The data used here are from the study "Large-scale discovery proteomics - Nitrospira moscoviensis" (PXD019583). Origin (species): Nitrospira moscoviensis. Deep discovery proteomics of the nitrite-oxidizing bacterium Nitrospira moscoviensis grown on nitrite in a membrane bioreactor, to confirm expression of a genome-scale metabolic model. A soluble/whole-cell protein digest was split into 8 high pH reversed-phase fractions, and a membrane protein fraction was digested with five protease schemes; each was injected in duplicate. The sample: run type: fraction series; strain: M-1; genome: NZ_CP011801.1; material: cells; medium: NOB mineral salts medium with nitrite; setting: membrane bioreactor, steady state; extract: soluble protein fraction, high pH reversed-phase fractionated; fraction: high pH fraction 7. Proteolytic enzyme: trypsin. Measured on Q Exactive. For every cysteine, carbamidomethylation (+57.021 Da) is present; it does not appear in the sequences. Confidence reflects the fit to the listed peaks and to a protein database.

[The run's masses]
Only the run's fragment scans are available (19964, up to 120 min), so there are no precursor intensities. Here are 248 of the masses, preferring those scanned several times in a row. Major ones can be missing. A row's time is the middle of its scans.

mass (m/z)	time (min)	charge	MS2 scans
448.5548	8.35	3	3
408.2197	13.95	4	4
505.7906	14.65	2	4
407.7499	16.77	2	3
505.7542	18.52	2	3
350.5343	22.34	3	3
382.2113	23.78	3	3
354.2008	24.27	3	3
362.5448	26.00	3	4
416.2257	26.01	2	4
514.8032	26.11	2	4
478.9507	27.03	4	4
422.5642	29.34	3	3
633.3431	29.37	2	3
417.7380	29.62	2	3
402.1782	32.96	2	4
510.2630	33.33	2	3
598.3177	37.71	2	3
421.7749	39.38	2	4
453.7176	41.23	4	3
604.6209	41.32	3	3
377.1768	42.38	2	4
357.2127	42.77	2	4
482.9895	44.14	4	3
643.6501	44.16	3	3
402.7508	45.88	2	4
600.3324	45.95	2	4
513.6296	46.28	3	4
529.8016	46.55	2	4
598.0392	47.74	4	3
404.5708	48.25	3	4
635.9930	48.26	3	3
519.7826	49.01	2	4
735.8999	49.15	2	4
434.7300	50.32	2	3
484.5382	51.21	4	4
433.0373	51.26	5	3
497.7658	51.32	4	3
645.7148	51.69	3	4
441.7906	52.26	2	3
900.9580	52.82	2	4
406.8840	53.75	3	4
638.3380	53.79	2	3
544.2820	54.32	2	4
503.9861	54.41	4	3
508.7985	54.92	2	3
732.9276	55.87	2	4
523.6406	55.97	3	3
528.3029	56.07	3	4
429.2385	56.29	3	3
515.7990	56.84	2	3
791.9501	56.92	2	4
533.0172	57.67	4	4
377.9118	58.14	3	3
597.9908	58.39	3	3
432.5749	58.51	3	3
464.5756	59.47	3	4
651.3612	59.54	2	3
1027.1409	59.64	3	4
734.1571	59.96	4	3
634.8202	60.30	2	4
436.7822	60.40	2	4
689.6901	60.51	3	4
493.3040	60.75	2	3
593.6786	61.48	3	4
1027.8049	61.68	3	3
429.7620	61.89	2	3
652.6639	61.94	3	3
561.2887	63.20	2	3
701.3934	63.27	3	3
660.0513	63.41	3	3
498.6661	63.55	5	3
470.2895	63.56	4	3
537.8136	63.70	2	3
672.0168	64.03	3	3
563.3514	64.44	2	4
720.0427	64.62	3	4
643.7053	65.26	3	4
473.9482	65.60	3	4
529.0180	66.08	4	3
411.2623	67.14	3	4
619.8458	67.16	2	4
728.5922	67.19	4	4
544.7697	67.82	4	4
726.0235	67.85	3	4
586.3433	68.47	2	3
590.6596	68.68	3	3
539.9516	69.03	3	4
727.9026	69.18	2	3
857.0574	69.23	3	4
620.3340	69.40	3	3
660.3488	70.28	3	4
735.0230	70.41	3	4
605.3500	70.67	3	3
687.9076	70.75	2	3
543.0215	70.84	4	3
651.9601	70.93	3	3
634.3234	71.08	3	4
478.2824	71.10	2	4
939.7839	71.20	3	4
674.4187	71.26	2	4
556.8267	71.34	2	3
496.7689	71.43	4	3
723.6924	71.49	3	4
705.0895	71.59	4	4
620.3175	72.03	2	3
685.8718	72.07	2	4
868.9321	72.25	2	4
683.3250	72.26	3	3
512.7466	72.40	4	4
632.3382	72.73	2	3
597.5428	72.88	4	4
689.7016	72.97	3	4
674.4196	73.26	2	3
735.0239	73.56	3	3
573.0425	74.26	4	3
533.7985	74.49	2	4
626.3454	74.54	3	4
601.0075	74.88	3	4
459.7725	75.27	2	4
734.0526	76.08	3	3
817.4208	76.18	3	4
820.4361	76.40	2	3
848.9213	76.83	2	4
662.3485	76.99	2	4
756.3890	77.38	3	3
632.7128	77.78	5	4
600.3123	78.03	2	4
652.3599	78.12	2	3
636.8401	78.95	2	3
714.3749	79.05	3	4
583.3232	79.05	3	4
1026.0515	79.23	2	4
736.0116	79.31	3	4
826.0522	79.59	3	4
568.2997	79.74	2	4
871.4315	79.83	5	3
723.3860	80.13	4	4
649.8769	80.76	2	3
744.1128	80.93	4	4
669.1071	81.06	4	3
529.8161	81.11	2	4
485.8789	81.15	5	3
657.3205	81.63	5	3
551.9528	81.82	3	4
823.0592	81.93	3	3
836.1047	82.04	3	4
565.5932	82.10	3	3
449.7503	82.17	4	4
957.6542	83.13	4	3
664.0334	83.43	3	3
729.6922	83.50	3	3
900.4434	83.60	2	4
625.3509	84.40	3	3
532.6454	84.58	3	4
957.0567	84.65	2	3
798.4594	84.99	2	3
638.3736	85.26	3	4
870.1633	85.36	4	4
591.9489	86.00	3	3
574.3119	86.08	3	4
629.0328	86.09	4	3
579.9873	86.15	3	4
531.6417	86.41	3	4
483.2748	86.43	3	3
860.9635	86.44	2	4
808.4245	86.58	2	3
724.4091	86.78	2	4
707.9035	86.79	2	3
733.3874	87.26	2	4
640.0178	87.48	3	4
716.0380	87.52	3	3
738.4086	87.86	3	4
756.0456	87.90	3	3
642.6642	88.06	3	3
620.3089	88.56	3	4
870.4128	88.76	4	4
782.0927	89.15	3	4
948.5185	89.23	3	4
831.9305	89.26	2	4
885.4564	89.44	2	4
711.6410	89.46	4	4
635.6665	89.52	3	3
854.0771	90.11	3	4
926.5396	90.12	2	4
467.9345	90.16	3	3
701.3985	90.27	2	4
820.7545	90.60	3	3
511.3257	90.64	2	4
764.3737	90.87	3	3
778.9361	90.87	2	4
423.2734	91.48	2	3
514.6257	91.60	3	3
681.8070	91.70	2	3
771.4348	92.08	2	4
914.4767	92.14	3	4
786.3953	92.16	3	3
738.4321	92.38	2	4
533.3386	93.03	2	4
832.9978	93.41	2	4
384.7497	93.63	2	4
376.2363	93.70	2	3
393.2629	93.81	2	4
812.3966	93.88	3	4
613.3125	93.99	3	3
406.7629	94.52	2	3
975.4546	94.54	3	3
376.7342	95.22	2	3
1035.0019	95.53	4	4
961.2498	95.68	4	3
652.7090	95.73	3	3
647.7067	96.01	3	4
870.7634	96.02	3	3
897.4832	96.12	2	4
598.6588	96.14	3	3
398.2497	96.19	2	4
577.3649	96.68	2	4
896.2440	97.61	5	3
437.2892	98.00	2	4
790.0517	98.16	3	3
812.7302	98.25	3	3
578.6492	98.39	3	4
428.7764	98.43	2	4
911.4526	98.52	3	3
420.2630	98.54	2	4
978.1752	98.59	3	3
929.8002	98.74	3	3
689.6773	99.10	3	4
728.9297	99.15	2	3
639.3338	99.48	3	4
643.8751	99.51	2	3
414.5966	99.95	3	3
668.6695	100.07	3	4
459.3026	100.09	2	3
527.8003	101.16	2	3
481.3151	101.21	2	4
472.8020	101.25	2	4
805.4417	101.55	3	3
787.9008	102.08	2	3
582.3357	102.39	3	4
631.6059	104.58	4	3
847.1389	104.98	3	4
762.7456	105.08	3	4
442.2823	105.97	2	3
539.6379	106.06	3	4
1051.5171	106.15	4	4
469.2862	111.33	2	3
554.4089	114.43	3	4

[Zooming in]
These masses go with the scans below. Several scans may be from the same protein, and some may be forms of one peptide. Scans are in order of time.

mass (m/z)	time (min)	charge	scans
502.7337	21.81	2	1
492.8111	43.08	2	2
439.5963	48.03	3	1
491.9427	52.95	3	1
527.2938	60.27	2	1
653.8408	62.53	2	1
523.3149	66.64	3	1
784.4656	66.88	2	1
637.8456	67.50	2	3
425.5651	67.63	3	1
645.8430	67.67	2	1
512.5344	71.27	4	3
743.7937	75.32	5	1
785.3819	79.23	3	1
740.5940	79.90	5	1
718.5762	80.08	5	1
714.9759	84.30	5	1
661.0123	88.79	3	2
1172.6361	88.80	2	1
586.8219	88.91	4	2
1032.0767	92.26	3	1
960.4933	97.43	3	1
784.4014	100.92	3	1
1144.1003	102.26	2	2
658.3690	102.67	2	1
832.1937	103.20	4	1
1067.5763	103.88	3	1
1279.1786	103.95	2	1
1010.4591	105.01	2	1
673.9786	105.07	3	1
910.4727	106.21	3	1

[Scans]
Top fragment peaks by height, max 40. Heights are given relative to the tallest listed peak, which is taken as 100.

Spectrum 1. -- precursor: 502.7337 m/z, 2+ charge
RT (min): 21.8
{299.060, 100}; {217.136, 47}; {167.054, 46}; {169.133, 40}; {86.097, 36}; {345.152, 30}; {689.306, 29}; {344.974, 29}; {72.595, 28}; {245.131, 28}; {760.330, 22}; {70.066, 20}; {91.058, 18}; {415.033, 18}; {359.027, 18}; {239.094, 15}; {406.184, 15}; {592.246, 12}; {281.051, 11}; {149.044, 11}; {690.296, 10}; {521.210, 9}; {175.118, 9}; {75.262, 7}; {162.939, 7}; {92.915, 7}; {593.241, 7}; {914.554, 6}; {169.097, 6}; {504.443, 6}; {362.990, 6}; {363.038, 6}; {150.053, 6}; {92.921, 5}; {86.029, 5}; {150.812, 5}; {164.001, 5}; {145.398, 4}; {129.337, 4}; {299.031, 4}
Assignment: IMAPADACR, 99%
Protein: Isocitrate dehydrogenase [NADP] (idh, A0A0K2G8E9)
Fragment annotation: 70.066 = immonium P; 86.097 = immonium L/I; 175.118 = y1; 217.136 = a2; 245.131 = b2; 345.152 = y6^2; 406.184 = y3; 521.210 = y4; 592.246 = y5; 689.306 = y6; 760.330 = y7

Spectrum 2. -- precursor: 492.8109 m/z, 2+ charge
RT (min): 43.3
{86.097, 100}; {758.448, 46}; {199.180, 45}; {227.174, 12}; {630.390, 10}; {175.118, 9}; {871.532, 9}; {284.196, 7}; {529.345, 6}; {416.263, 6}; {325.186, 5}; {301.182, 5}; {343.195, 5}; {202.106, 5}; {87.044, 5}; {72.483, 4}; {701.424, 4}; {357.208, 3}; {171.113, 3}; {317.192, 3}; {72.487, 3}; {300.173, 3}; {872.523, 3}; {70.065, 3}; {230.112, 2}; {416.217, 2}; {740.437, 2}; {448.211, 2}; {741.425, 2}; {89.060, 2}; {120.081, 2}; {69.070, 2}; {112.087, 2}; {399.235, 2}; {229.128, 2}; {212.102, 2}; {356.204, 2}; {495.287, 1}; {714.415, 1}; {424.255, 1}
Assignment: ILGATIVAAR, 99%
Protein: Putative Mercuric reductase (NITMOv2_1011, A0A0K2G917)
Fragment annotation: 86.097 = immonium L/I; 112.087 = immonium R-NH3; 171.113 = internal LG; 175.118 = y1; 199.180 = a2; 212.102 = internal GAT-H2O; 227.174 = b2; 229.128 = y2-NH3; 230.112 = internal GAT; 284.196 = b3; 317.192 = y3; 343.195 = internal LGAT; 399.235 = y4-NH3; 416.263 = y4; 529.345 = y5; 630.390 = y6; 701.424 = y7; 740.437 = y8-H2O; 741.425 = y8-NH3; 758.448 = y8; 871.532 = y9

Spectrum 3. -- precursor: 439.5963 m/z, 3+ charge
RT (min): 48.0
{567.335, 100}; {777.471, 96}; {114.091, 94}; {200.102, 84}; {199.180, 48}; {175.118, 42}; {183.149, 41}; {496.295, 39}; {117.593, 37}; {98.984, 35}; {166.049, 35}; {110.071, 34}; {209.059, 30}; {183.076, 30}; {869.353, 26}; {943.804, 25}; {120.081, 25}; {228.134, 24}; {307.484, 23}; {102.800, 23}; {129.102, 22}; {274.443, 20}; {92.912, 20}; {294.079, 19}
Assignment: AQIINPLAAHIR, 90%
Protein: Sec-independent protein translocase protein TatC (tatC, A0A0K2GAB9)
Fragment annotation: 110.071 = immonium H; 175.118 = y1; 183.076 = b2-NH3; 200.102 = b2; 228.134 = internal IN; 496.295 = y4; 567.335 = y5; 777.471 = y7

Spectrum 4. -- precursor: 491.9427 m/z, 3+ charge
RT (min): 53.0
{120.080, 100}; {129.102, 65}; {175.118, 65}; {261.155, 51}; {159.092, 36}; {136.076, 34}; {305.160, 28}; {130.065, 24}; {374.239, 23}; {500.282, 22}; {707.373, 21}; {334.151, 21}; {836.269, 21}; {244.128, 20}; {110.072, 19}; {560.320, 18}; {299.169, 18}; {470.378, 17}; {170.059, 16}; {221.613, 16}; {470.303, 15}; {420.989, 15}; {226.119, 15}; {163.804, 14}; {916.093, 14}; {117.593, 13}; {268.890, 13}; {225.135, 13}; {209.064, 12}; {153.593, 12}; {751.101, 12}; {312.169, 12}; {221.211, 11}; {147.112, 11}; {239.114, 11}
Assignment: AKATGAPAVFWLNK, 90%
Protein: Isocitrate dehydrogenase [NADP] (idh, A0A0K2G8E9)
Fragment annotation: 120.080 = immonium F; 129.102 = y1-H2O; 147.112 = y1; 159.092 = immonium W; 226.119 = internal GAP; 244.128 = y2-NH3; 261.155 = y2; 299.169 = b7^2; 374.239 = y3; 500.282 = b6; 560.320 = y4

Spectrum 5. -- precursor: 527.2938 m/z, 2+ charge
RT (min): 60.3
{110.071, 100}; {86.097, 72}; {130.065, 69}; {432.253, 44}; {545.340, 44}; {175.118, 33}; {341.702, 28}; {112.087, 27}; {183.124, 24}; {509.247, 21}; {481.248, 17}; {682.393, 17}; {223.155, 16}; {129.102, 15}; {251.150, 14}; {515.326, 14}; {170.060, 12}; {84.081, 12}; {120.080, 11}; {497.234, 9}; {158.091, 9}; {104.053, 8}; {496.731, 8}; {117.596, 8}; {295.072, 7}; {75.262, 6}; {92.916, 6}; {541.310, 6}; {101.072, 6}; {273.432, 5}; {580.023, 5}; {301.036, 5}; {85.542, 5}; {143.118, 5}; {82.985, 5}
Assignment: (pyro)-QFLHISAVR, 99%
Protein: Trehalose synthase (treT, A0A0K2GH21)
Fragment annotation: 86.097 = immonium L/I; 101.072 = immonium Q; 110.071 = immonium H; 112.087 = immonium R-NH3; 120.080 = immonium F; 158.091 = y1-NH3; 175.118 = y1; 223.155 = internal LH-CO; 251.150 = internal LH; 341.702 = y6^2; 432.253 = y4; 509.247 = b4; 545.340 = y5; 682.393 = y6

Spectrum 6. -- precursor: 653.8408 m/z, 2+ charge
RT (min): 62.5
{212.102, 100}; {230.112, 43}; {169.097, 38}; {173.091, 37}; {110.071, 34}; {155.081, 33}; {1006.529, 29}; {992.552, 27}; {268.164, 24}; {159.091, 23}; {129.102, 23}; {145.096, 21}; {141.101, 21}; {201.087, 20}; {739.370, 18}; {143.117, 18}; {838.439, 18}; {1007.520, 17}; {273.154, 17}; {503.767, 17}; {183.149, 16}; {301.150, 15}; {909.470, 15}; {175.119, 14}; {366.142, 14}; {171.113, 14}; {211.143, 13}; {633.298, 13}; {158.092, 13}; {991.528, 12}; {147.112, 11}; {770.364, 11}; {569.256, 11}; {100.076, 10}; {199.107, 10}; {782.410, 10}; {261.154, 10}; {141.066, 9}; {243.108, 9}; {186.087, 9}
Assignment: ATGAPAVFW(diox)LNK, 85%
Protein: Isocitrate dehydrogenase [NADP] (idh, A0A0K2G8E9)
Fragment annotation: 129.102 = y1-H2O; 141.101 = internal AP-CO; 143.117 = internal AV-CO; 145.096 = a2; 147.112 = y1; 155.081 = b2-H2O; 159.091 = immonium W; 169.097 = internal AP; 171.113 = internal AV; 173.091 = b2; 212.102 = b3-H2O; 230.112 = b3; 261.154 = y2; 268.164 = internal PAV; 273.154 = a4; 301.150 = b4; 366.142 = internal FW(diox); 503.767 = y8^2; 633.298 = internal PAVFW(diox); 739.370 = y5; 838.439 = y6; 909.470 = y7; 1006.529 = y8

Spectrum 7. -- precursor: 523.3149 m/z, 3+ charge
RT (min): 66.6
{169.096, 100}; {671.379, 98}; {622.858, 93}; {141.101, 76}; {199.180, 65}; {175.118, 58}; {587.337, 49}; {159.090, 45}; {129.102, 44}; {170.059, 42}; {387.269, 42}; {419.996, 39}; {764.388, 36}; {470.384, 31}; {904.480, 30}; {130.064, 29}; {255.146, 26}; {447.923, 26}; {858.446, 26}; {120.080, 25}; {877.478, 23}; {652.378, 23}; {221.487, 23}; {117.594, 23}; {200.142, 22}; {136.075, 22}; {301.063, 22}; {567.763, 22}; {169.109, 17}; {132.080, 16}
Assignment: LLPALRPAYADVLR, 90%
Protein: Sigma subunit DNA-directed RNA polymerase (NITMOv2_1927, A0A0K2GBK0)
Fragment annotation: 136.075 = immonium Y; 175.118 = y1; 199.180 = a2; 387.269 = y3; 447.923 = y12^3; 587.337 = y10^2; 622.858 = y11^2; 671.379 = y12^2; 904.480 = y8

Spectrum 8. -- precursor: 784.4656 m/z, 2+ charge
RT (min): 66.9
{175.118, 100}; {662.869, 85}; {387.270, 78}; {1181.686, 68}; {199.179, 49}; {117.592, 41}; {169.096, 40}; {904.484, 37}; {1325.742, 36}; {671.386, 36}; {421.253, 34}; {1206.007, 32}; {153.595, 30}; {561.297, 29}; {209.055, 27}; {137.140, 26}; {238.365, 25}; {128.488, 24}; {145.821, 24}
The same neutral mass as scan 7, at another charge and at about the same time. Recurring here: that scan's y1, y3, y8 and y12^2.
Assignment: LLPALRPAYADVLR, 90%
Protein: Sigma subunit DNA-directed RNA polymerase (NITMOv2_1927, A0A0K2GBK0)
Fragment annotation: 169.096 = internal PA; 175.118 = y1; 199.179 = a2; 387.270 = y3; 662.869 = y12-NH3^2; 671.386 = y12^2; 904.484 = y8; 1181.686 = b11

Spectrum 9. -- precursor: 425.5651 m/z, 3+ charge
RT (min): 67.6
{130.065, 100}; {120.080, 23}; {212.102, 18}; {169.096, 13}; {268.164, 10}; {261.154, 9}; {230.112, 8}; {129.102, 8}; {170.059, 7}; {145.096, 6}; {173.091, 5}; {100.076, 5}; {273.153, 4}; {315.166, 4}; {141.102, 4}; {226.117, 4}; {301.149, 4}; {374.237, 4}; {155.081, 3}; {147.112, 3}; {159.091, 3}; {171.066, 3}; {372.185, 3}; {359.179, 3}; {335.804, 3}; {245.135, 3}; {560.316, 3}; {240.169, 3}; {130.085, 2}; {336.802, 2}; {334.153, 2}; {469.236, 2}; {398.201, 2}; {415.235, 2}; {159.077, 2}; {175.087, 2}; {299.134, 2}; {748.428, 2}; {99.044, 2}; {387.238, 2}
Compared with scan 6, the neutral mass is about 31.99 Da lighter. Shared peaks include that scan's b2, b3, b4, y1 and y2.
Assignment: ATGAPAVFWLNK, 99%
Protein: Isocitrate dehydrogenase [NADP] (idh, A0A0K2G8E9)
Fragment annotation: 120.080 = immonium F; 129.102 = y1-H2O; 130.085 = y1-NH3; 145.096 = a2; 147.112 = y1; 155.081 = b2-H2O; 159.091 = immonium W; 173.091 = b2; 212.102 = b3-H2O; 226.117 = internal GAP; 230.112 = b3; 261.154 = y2; 268.164 = internal PAV; 273.153 = a4; 301.149 = b4; 374.237 = y3; 398.201 = b5; 469.236 = b6; 560.316 = y4

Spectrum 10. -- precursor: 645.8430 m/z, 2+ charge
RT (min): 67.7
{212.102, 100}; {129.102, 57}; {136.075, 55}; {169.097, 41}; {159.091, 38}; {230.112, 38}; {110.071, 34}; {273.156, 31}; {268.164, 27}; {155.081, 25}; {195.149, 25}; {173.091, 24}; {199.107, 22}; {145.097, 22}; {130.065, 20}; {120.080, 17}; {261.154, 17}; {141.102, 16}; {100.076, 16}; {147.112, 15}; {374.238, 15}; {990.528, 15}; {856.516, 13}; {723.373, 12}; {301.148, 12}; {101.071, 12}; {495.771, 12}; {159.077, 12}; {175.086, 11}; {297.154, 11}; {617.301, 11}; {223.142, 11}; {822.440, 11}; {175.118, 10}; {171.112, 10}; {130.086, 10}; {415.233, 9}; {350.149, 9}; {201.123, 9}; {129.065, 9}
Relative to scan 9, the neutral mass is about 16.00 Da heavier. Shared peaks include scan 9's b2, b3, b4, y1, y2 and y3.
Assignment: ATGAPAVFW(ox)LNK, 75%
Protein: Isocitrate dehydrogenase [NADP] (idh, A0A0K2G8E9), if the peptide is right
Fragment annotation: 101.071 = internal GA-CO; 120.080 = immonium F; 129.065 = internal GA; 129.102 = y1-H2O; 130.086 = y1-NH3; 141.102 = internal AP-CO; 145.097 = a2; 147.112 = y1; 155.081 = b2-H2O; 159.077 = internal TG; 159.091 = immonium W; 169.097 = internal AP; 171.112 = internal AV; 173.091 = b2; 212.102 = b3-H2O; 230.112 = b3; 261.154 = y2; 268.164 = internal PAV; 273.156 = a4; 297.154 = internal GAPA; 301.148 = b4; 350.149 = internal FW(ox); 374.238 = y3; 415.233 = internal PAVF; 495.771 = y8^2; 617.301 = internal PAVFW(ox); 723.373 = y5; 822.440 = y6; 990.528 = y8

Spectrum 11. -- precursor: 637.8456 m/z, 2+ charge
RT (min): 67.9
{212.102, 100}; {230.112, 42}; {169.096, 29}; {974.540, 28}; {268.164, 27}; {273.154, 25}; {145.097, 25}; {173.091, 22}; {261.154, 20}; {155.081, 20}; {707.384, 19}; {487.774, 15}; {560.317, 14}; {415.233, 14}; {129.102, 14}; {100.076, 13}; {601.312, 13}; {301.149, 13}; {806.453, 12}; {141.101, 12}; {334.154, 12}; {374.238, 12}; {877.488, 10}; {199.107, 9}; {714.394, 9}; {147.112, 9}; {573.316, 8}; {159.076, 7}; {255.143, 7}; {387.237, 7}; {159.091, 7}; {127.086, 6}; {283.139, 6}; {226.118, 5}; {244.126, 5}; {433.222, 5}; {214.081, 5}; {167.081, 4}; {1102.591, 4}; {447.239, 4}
The same neutral mass as scan 9, at another charge and at about the same time. The peaks in common include that scan's b2, b3, b4, y1, y2, y3 and y4.
Assignment: ATGAPAVFWLNK, 99%
Protein: Isocitrate dehydrogenase [NADP] (idh, A0A0K2G8E9)
Fragment annotation: 129.102 = y1-H2O; 141.101 = internal AP-CO; 145.097 = a2; 147.112 = y1; 155.081 = b2-H2O; 159.076 = internal TG; 159.091 = immonium W; 169.096 = internal AP; 173.091 = b2; 212.102 = b3-H2O; 226.118 = internal GAP; 230.112 = b3; 244.126 = y2-NH3; 261.154 = y2; 268.164 = internal PAV; 273.154 = a4; 283.139 = b4-H2O; 301.149 = b4; 334.154 = internal FW; 374.238 = y3; 415.233 = internal PAVF; 433.222 = internal VFW; 447.239 = internal FWL; 487.774 = y8^2; 560.317 = y4; 601.312 = internal PAVFW; 707.384 = y5; 714.394 = internal PAVFWL; 806.453 = y6; 877.488 = y7; 974.540 = y8; 1102.591 = y10

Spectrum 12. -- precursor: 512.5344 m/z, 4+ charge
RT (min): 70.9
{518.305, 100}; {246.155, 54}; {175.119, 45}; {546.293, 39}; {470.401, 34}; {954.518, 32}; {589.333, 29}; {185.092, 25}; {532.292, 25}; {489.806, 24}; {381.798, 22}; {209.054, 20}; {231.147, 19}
Assignment: RGDLYLHVHILPDPVFR, 90%
Protein: Chaperone protein DnaJ (dnaJ, A0A0K2GHP4)
Fragment annotation: 175.119 = y1; 518.305 = y4; 546.293 = b9^2; 954.518 = b8

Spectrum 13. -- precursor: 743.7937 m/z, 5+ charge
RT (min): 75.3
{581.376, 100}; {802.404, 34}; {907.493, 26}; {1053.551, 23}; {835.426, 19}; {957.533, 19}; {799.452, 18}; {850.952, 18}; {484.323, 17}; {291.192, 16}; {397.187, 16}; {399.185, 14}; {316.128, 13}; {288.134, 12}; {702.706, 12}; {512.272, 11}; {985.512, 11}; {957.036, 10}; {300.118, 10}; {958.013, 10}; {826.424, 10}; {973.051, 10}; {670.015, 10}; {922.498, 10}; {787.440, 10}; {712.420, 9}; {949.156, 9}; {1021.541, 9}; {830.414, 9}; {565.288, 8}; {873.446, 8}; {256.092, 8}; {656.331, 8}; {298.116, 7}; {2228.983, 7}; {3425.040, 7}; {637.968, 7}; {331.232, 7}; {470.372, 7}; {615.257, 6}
Assignment: KRPPMAM(ox)VNSDKGITNLHVPSDVIIDASMPPVIR, 50% / KRPPM(ox)AMVNSDKGITNLHVPSDVIIDASMPPVIR, 40%
Same sequence; the site is what is uncertain.
Protein: Isocitrate dehydrogenase [NADP] (idh, A0A0K2G8E9)
Fragment annotation for the first candidate: 291.192 = y5^2; 300.118 = internal PSD; 397.187 = internal PPMA; 399.185 = internal VPSD; 484.323 = y4; 512.272 = b9-H2O^2; 581.376 = y5; 702.706 = b19^3; 712.420 = y6; 799.452 = y7; 802.404 = b22^3; 835.426 = b23^3; 949.156 = b26^3; 985.512 = y9; 1053.551 = b19^2

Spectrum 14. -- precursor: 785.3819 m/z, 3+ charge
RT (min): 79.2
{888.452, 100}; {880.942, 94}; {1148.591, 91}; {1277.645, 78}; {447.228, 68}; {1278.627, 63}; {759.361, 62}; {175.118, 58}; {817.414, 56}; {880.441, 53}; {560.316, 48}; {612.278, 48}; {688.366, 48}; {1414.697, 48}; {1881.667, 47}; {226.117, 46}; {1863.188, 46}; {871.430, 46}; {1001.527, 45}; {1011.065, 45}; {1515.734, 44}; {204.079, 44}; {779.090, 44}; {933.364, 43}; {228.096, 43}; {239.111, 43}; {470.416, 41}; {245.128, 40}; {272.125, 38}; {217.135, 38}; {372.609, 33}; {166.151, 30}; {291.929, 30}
Assignment: TGSTTFPFTHEFIAEQLGSQR, 99%
Protein: Putative Transcriptional regulator, Crp/Fnr family (NITMOv2_3278, A0A0K2GFE2)
Fragment annotation: 175.118 = y1; 228.096 = b3-H2O; 239.111 = internal TH; 245.128 = internal FP; 447.228 = y4; 560.316 = y5; 612.278 = internal PFTHE; 688.366 = y6; 817.414 = y7; 871.430 = y8-NH3; 880.441 = y15^2; 880.942 = y15^2 M+1; 888.452 = y8; 1001.527 = y9; 1148.591 = y10; 1277.645 = y11; 1414.697 = y12; 1515.734 = y13

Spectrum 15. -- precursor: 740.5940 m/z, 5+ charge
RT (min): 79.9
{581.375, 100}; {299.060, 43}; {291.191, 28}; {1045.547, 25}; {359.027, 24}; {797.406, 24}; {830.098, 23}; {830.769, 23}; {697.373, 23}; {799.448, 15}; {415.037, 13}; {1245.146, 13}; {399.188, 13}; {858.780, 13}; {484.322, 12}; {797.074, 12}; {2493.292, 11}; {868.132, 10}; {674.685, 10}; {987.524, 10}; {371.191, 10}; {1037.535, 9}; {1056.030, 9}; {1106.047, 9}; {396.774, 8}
Assignment: KRPPMAMVNSDKGITNLHVPSDVIIDASMPPVIR, 60%
Protein: Isocitrate dehydrogenase [NADP] (idh, A0A0K2G8E9), if the peptide is right
Fragment annotation: 291.191 = y5^2; 399.188 = internal VPSD; 484.322 = y4; 581.375 = y5; 697.373 = b19^3; 797.074 = b22^3; 797.406 = b22^3 M+1; 799.448 = y7; 830.098 = b23^3; 1045.547 = b19^2

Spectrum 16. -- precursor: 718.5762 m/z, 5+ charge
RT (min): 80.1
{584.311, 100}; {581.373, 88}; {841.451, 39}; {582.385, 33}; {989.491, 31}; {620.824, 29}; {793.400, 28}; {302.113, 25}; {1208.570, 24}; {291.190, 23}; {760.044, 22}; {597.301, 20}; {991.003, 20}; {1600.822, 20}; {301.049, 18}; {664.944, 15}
Assignment: unassigned

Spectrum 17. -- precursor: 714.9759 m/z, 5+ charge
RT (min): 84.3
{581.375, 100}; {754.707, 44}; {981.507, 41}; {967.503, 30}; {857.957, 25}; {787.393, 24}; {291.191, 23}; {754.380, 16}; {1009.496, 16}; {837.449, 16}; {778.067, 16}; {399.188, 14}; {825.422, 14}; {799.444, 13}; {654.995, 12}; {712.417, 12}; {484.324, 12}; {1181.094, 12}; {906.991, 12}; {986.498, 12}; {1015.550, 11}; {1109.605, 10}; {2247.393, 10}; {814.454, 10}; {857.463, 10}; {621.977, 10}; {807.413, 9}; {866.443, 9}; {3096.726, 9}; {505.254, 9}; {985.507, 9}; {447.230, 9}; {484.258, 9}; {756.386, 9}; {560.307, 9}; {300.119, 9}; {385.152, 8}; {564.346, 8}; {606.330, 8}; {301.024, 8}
Assignment: RPPMAMVNSDKGITNLHVPSDVIIDASMPPVIR, 90%
Protein: Isocitrate dehydrogenase [NADP] (idh, A0A0K2G8E9)
Fragment annotation: 291.191 = y5^2; 300.119 = internal PSD; 399.188 = internal VPSD; 484.258 = y9-H2O^2; 484.324 = y4; 564.346 = y5-NH3; 581.375 = y5; 712.417 = y6; 754.380 = b21^3; 787.393 = b22^3; 799.444 = y7; 967.503 = y9-H2O; 981.507 = b18^2; 985.507 = y9

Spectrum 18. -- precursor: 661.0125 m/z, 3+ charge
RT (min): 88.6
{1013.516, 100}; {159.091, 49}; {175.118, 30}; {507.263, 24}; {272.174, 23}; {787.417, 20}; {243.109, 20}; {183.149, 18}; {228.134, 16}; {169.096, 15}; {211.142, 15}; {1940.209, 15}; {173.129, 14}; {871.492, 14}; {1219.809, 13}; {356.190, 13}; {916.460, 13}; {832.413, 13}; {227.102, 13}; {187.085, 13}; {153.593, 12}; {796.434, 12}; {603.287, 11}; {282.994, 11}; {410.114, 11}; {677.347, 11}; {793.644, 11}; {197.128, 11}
Assignment: INQIEAWLPEALQHYR, 90%
Protein: Putative Peptidase M48, Ste24p (NITMOv2_3322, A0A0K2GFH7)
Fragment annotation: 159.091 = immonium W; 175.118 = y1; 183.149 = internal LP-CO; 211.142 = internal LP; 227.102 = internal PE; 228.134 = b2; 243.109 = internal NQ; 356.190 = b3; 507.263 = y8^2; 787.417 = y6; 916.460 = y7; 1013.516 = y8

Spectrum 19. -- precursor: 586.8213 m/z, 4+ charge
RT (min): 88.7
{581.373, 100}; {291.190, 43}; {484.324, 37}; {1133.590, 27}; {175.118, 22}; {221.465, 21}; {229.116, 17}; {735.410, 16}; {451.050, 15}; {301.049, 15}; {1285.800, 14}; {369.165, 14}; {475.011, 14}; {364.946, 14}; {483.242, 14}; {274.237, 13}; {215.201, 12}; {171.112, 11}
Against scan 17, this peptide measures about 1226.59 Da lighter. The peaks in common include that scan's y4, y5 and y5^2.
Assignment: GITNLHVPSDVIIDASMPPVIR, 90%
Protein: Isocitrate dehydrogenase [NADP] (idh, A0A0K2G8E9)
Fragment annotation: 171.112 = b2; 175.118 = y1; 229.116 = internal ID; 291.190 = y5^2; 484.324 = y4; 581.373 = y5; 735.410 = b7; 1133.590 = b11

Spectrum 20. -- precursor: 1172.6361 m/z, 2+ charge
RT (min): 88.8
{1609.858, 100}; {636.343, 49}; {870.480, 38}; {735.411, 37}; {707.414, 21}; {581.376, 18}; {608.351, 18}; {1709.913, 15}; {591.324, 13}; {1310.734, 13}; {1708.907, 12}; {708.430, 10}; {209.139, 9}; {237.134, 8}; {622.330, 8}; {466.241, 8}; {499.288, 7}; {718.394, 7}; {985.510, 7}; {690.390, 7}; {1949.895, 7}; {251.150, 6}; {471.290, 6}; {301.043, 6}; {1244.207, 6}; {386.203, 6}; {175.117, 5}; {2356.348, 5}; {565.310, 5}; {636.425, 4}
Same neutral mass as scan 19, at another charge and at about the same time. The peaks in common include scan 19's b7, y1 and y5.
Assignment: GITNLHVPSDVIIDASMPPVIR, 90%
Protein: Isocitrate dehydrogenase [NADP] (idh, A0A0K2G8E9)
Fragment annotation: 175.117 = y1; 209.139 = internal HV-CO; 237.134 = internal HV; 251.150 = internal LH; 386.203 = b4; 466.241 = internal TNLH; 471.290 = a5; 499.288 = b5; 581.376 = y5; 608.351 = a6; 636.343 = b6; 707.414 = a7; 718.394 = b7-NH3; 735.411 = b7; 870.480 = y8; 985.510 = y9; 1310.734 = y12; 1609.858 = y15; 1708.907 = y16; 1709.913 = y16 M+1

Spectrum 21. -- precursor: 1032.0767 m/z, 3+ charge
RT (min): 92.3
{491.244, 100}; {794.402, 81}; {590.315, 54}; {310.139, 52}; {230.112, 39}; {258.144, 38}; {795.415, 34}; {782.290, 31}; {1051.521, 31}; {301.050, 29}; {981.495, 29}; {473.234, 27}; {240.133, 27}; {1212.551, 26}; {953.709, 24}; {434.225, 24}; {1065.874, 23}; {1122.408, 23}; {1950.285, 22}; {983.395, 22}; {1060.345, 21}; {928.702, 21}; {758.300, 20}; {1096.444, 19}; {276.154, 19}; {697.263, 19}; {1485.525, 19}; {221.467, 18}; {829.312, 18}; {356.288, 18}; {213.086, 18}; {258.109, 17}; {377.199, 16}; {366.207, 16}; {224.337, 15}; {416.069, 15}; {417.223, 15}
Assignment: unidentified

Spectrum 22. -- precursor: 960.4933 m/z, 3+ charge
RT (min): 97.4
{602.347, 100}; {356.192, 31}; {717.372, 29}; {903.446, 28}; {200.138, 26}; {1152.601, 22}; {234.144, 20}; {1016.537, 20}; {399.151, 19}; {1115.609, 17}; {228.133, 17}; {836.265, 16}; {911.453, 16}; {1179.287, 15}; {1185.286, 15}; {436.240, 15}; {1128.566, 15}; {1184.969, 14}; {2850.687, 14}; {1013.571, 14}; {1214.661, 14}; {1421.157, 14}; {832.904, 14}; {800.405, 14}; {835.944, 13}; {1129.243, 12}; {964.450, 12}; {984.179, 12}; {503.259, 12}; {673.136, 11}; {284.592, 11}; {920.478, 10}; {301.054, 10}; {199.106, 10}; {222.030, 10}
Assignment: NLQFSPIKEGEEQYVVLWDPTGLSK picked at isotope +2, 90%
Protein: AmmeMemoRadiSam system protein B (NITMOv2_3296, A0A0K2GFQ7)
Fragment annotation: 199.106 = internal PT; 200.138 = a2; 228.133 = b2; 234.144 = y2; 356.192 = b3; 503.259 = b4; 602.347 = y6; 717.372 = y7; 903.446 = y8; 1016.537 = y9; 1115.609 = y10; 1214.661 = y11

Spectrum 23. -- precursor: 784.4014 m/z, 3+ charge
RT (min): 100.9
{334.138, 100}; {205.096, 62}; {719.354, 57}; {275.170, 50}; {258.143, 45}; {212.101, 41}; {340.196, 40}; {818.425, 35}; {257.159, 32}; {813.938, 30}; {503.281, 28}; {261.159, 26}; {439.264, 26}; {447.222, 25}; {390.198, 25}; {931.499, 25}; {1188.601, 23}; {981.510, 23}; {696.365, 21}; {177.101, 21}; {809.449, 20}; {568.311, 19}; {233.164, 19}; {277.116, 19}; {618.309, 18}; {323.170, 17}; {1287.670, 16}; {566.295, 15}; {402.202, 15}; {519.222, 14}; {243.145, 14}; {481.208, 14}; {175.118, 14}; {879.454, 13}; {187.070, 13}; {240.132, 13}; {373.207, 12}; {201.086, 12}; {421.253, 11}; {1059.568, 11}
Assignment: FGEFLMPNKVEQLVTDLDQK, 99%
Protein: AmmeMemoRadiSam system protein B (NITMOv2_3296, A0A0K2GFQ7)
Fragment annotation: 177.101 = a2; 187.070 = internal GE; 205.096 = b2; 212.101 = internal PN; 233.164 = internal FL-CO; 243.145 = internal NK; 257.159 = y2-H2O; 258.143 = y2-NH3; 261.159 = internal FL; 275.170 = y2; 277.116 = internal EF; 334.138 = b3; 340.196 = internal PNK; 390.198 = y3; 439.264 = internal PNKV; 447.222 = internal GEFL; 481.208 = b4; 503.281 = y4; 568.311 = internal PNKVE; 618.309 = y5; 696.365 = internal PNKVEQ; 719.354 = y6; 813.938 = y14^2; 818.425 = y7; 879.454 = y15^2; 931.499 = y8; 981.510 = b17^2; 1059.568 = y9; 1188.601 = y10; 1287.670 = y11

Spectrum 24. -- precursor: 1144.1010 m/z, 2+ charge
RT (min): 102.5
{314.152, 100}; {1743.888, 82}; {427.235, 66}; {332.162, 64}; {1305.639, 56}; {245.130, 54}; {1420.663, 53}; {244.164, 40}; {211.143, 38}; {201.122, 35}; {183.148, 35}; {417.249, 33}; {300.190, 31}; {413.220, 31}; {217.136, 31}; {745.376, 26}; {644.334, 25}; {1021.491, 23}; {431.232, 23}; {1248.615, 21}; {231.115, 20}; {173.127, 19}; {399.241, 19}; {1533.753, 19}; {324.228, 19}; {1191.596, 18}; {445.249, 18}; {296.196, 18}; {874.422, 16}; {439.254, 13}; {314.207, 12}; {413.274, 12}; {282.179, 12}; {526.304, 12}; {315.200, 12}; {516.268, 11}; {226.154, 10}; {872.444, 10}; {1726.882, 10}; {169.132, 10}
Assignment: MLSIVPLLN(deam)GGGLFETGAGGSAPK, 99%
Protein: Isocitrate dehydrogenase [NADP] (idh, A0A0K2G8E9)
Fragment annotation: 173.127 = internal LS-CO; 183.148 = internal PL-CO; 201.122 = internal LS; 211.143 = internal PL; 217.136 = a2; 226.154 = y2-H2O; 244.164 = y2; 245.130 = b2; 282.179 = internal SIV-H2O; 296.196 = internal LSI-H2O; 300.190 = internal SIV; 314.152 = b3-H2O; 314.207 = internal LSI; 315.200 = y3; 324.228 = internal PLL; 332.162 = b3; 413.274 = internal LSIV; 417.249 = a4; 427.235 = b4-H2O; 439.254 = internal PLLN(deam); 445.249 = b4; 526.304 = b5-H2O; 644.334 = y8; 745.376 = y9; 872.444 = y19^2; 874.422 = y10; 1021.491 = y11; 1191.596 = y13; 1248.615 = y14; 1305.639 = y15; 1420.663 = y16; 1533.753 = y17; 1743.888 = y19

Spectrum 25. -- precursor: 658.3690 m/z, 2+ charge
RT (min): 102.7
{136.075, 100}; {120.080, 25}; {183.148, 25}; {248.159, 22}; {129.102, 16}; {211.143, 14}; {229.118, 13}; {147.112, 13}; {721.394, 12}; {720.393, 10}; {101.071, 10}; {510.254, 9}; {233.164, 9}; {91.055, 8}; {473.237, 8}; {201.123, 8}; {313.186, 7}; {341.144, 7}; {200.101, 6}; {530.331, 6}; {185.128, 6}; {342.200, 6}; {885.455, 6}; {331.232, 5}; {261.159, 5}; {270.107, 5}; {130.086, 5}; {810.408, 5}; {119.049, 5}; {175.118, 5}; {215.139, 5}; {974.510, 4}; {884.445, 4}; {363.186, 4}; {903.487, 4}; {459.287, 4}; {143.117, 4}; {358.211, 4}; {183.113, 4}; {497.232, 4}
Assignment: LDLAEMLAQLAK, 99%
Protein: HTH cro/C1-type domain-containing protein (NITMOv2_1394, A0A0K2GA19)
Fragment annotation: 101.071 = immonium Q; 129.102 = y1-H2O; 130.086 = y1-NH3; 147.112 = y1; 201.123 = a2; 229.118 = b2; 331.232 = y3; 342.200 = b3; 459.287 = y4; 530.331 = y5; 903.487 = y8

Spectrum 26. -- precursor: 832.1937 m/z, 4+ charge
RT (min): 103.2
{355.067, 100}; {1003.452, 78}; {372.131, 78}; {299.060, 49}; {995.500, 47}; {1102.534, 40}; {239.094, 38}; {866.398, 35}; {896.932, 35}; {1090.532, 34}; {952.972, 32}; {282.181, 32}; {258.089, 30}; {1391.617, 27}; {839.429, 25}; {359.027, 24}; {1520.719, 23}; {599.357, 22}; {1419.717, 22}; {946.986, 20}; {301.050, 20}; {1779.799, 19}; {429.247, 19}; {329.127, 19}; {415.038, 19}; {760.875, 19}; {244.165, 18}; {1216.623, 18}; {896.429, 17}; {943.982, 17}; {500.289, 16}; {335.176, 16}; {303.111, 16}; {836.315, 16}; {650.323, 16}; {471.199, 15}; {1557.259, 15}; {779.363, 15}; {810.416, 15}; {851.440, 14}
Assignment: GKPVVGSVAGGLSAQIIDGVTGFLVHSEEGAAFR, 90%
Protein: Trehalose synthase (treT, A0A0K2GH21)
Fragment annotation: 650.323 = y6; 760.875 = y14^2; 779.363 = y7; 810.416 = y15^2; 866.398 = y8; 896.429 = y17^2; 896.932 = y17^2 M+1; 943.982 = y18-H2O^2; 952.972 = y18^2; 1003.452 = y9; 1102.534 = y10; 1419.717 = y13

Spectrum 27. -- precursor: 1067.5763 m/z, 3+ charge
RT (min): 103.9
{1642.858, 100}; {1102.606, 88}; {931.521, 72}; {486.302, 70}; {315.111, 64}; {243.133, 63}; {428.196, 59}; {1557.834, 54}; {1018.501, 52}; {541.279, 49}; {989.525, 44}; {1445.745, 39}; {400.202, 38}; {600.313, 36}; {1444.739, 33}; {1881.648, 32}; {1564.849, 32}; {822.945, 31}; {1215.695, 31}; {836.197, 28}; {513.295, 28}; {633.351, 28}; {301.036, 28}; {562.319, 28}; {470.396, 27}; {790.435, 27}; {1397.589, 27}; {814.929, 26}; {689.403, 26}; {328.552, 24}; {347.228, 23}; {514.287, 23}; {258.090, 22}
Assignment: LEVEPLHLPVDMAIPCGLILNELATNSLK picked at isotope +1, 90%
Protein: histidine kinase (NITMOv2_2702, A0A0K2GDT8)
Fragment annotation: 243.133 = b2; 258.090 = internal PC; 315.111 = internal PCG; 347.228 = y3; 428.196 = internal IPCG; 541.279 = internal PCGLI; 562.319 = y5; 633.351 = y6; 931.521 = b8; 989.525 = y9; 1102.606 = y10; 1215.695 = y11; 1444.739 = b13; 1445.745 = b13 M+1; 1557.834 = b14; 1642.858 = y15

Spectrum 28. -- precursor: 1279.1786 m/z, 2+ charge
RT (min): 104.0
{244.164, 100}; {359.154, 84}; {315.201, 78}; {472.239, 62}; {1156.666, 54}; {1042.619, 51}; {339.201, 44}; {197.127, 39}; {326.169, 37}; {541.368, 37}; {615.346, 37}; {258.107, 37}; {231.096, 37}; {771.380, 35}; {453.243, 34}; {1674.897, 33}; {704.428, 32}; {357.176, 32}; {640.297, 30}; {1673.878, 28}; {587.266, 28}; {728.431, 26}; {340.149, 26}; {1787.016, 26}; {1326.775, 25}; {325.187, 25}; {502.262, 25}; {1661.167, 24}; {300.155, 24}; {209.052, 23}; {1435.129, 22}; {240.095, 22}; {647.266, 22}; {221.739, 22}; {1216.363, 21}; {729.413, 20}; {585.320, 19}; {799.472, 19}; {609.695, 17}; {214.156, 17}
Assignment: ITEQIDALDTMAVNPLQYLIAPK, 99%
Protein: Toluene transporter subunit: membrane component of ABC superfamily (yrbE, A0A0K2G968)
Fragment annotation: 197.127 = b2-H2O; 231.096 = internal TE; 240.095 = internal EQ-H2O; 244.164 = y2; 258.107 = internal EQ; 300.155 = internal IDA; 315.201 = y3; 325.187 = internal NPL; 326.169 = b3-H2O; 339.201 = internal PLQ; 357.176 = internal QID; 359.154 = internal TEQ; 453.243 = internal NPLQ; 472.239 = b4; 502.262 = internal PLQY; 541.368 = y5; 585.320 = b5; 615.346 = internal PLQYL; 704.428 = y6; 728.431 = internal PLQYLI; 729.413 = y13^2; 771.380 = b7; 1042.619 = y9; 1156.666 = y10; 1326.775 = y12; 1673.878 = y15

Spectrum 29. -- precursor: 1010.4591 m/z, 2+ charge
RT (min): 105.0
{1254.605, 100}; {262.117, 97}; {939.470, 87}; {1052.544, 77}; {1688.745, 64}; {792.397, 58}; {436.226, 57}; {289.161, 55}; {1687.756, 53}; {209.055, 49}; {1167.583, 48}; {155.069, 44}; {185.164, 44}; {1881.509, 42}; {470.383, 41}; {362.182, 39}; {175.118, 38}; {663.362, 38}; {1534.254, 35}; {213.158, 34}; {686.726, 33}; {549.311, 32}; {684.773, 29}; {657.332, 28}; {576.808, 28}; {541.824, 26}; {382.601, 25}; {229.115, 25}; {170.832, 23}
Assignment: GGFAGGGDFSDIFENLFGGR, 99%
Protein: Chaperone protein DnaJ (dnaJ, A0A0K2GHP4)
Fragment annotation: 175.118 = y1; 229.115 = internal DI; 262.117 = b3; 289.161 = y3; 436.226 = y4; 549.311 = y5; 663.362 = y6; 792.397 = y7; 939.470 = y8; 1052.544 = y9; 1167.583 = y10; 1254.605 = y11; 1687.756 = y16; 1688.745 = y16 M+1

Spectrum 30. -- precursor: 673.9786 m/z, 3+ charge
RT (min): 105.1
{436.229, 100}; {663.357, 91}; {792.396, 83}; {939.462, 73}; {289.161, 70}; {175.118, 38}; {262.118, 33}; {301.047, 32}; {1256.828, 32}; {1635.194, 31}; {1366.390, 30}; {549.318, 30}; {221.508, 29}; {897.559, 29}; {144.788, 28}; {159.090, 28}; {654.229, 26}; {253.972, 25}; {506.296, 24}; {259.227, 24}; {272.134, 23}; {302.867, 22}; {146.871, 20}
The same neutral mass as scan 29, at another charge and at about the same time. Shared peaks include scan 29's b3, y1, y3, y4, y5, y6, y7 and y8.
Assignment: GGFAGGGDFSDIFENLFGGR, 90%
Protein: Chaperone protein DnaJ (dnaJ, A0A0K2GHP4)
Fragment annotation: 175.118 = y1; 262.118 = b3; 272.134 = y3-NH3; 289.161 = y3; 436.229 = y4; 549.318 = y5; 663.357 = y6; 792.396 = y7; 939.462 = y8

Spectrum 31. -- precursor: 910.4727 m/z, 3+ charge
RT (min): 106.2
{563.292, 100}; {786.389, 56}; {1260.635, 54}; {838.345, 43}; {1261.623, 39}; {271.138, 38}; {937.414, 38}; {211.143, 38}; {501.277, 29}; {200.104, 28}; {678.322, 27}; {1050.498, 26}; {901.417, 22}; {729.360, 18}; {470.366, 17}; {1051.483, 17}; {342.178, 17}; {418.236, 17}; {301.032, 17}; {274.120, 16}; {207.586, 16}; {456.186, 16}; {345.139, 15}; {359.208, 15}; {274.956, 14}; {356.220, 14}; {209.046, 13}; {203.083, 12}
Assignment: AQAMAALLELITDQPLIVCN(deam)GFPSR, 90%
Protein: Sulfopyruvate decarboxylase, beta subunit (comE, A0A0K2G7V5)
Fragment annotation: 200.104 = b2; 203.083 = internal AM; 211.143 = internal PL; 271.138 = b3; 274.120 = internal AMA; 342.178 = y3-NH3; 345.139 = internal TDQ; 359.208 = y3; 456.186 = b5-NH3; 563.292 = y5; 678.322 = y6; 838.345 = y7; 937.414 = y8; 1050.498 = y9; 1260.635 = y11

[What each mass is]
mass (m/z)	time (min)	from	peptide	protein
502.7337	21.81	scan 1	IMAPADACR	idh
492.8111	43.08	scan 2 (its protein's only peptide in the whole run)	ILGATIVAAR	Putative Mercuric reductase (A0A0K2G917) (rests on one peptide)
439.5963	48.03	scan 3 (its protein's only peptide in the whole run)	AQIINPLAAHIR	tatC (rests on one peptide)
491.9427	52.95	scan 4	AKATGAPAVFWLNK	idh
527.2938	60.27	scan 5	(pyro)-QFLHISAVR	treT
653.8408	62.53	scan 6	ATGAPAVFW(diox)LNK	idh
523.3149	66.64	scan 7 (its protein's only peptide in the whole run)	LLPALRPAYADVLR	Sigma subunit DNA-directed RNA polymerase (A0A0K2GBK0) (rests on one peptide)
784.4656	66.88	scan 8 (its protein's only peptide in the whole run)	LLPALRPAYADVLR	Sigma subunit DNA-directed RNA polymerase (A0A0K2GBK0) (rests on one peptide)
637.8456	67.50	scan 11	ATGAPAVFWLNK	idh
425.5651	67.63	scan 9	ATGAPAVFWLNK	idh
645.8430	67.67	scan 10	ATGAPAVFW(ox)LNK (uncertain)	idh, if the peptide is right
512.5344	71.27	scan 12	RGDLYLHVHILPDPVFR	dnaJ
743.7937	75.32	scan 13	KRPPMAM(ox)VNSDKGITNLHVPSDVIIDASMPPVIR (site uncertain)	idh
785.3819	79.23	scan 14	TGSTTFPFTHEFIAEQLGSQR	Putative Transcriptional regulator, Crp/Fnr family (A0A0K2GFE2)
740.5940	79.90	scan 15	KRPPMAMVNSDKGITNLHVPSDVIIDASMPPVIR (uncertain)	idh, if the peptide is right
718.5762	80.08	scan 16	unlabelled	-
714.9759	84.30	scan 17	RPPMAMVNSDKGITNLHVPSDVIIDASMPPVIR	idh
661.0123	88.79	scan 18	INQIEAWLPEALQHYR	Putative Peptidase M48, Ste24p (A0A0K2GFH7)
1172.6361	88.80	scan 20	GITNLHVPSDVIIDASMPPVIR	idh
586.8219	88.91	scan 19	GITNLHVPSDVIIDASMPPVIR	idh
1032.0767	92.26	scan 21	unlabelled	-
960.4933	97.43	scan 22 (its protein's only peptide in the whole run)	NLQFSPIKEGEEQYVVLWDPTGLSK picked at isotope +2	AmmeMemoRadiSam system protein B (A0A0K2GFQ7) (rests on one peptide)
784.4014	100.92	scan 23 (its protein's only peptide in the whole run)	FGEFLMPNKVEQLVTDLDQK	AmmeMemoRadiSam system protein B (A0A0K2GFQ7) (rests on one peptide)
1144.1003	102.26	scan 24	MLSIVPLLN(deam)GGGLFETGAGGSAPK	idh
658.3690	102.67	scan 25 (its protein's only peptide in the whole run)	LDLAEMLAQLAK	HTH cro/C1-type domain-containing protein (A0A0K2GA19) (rests on one peptide)
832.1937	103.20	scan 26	GKPVVGSVAGGLSAQIIDGVTGFLVHSEEGAAFR	treT
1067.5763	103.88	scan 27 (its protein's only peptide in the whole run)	LEVEPLHLPVDMAIPCGLILNELATNSLK picked at isotope +1	histidine kinase (A0A0K2GDT8) (rests on one peptide)
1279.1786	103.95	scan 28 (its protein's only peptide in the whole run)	ITEQIDALDTMAVNPLQYLIAPK	yrbE (rests on one peptide)
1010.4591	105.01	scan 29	GGFAGGGDFSDIFENLFGGR	dnaJ
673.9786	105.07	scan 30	GGFAGGGDFSDIFENLFGGR	dnaJ
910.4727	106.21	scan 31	AQAMAALLELITDQPLIVCN(deam)GFPSR	comE

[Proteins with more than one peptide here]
- Scans 1, 4, 6, 9, 11, 13, 17, 19, 20 and 24: 7 peptides of Isocitrate dehydrogenase [NADP] (idh, A0A0K2G8E9). These scans cover residues 326-359, 478-491, 519-527 and 566-589 of its 743 residues. Scans 10 and 15 may belong here too.
- Scans 5 and 26: 2 peptides of Trehalose synthase (treT, A0A0K2GH21). These scans cover residues 31-39 and 321-354 of its 401 residues.
- Scans 12, 29 and 30: 2 peptides of Chaperone protein DnaJ (dnaJ, A0A0K2GHP4). These scans cover residues 104-123 and 224-240 of its 345 residues.
- Scans 22 and 23: 2 peptides of AmmeMemoRadiSam system protein B (NITMOv2_3296, A0A0K2GFQ7). These scans cover residues 17-41 and 74-93 of its 414 residues.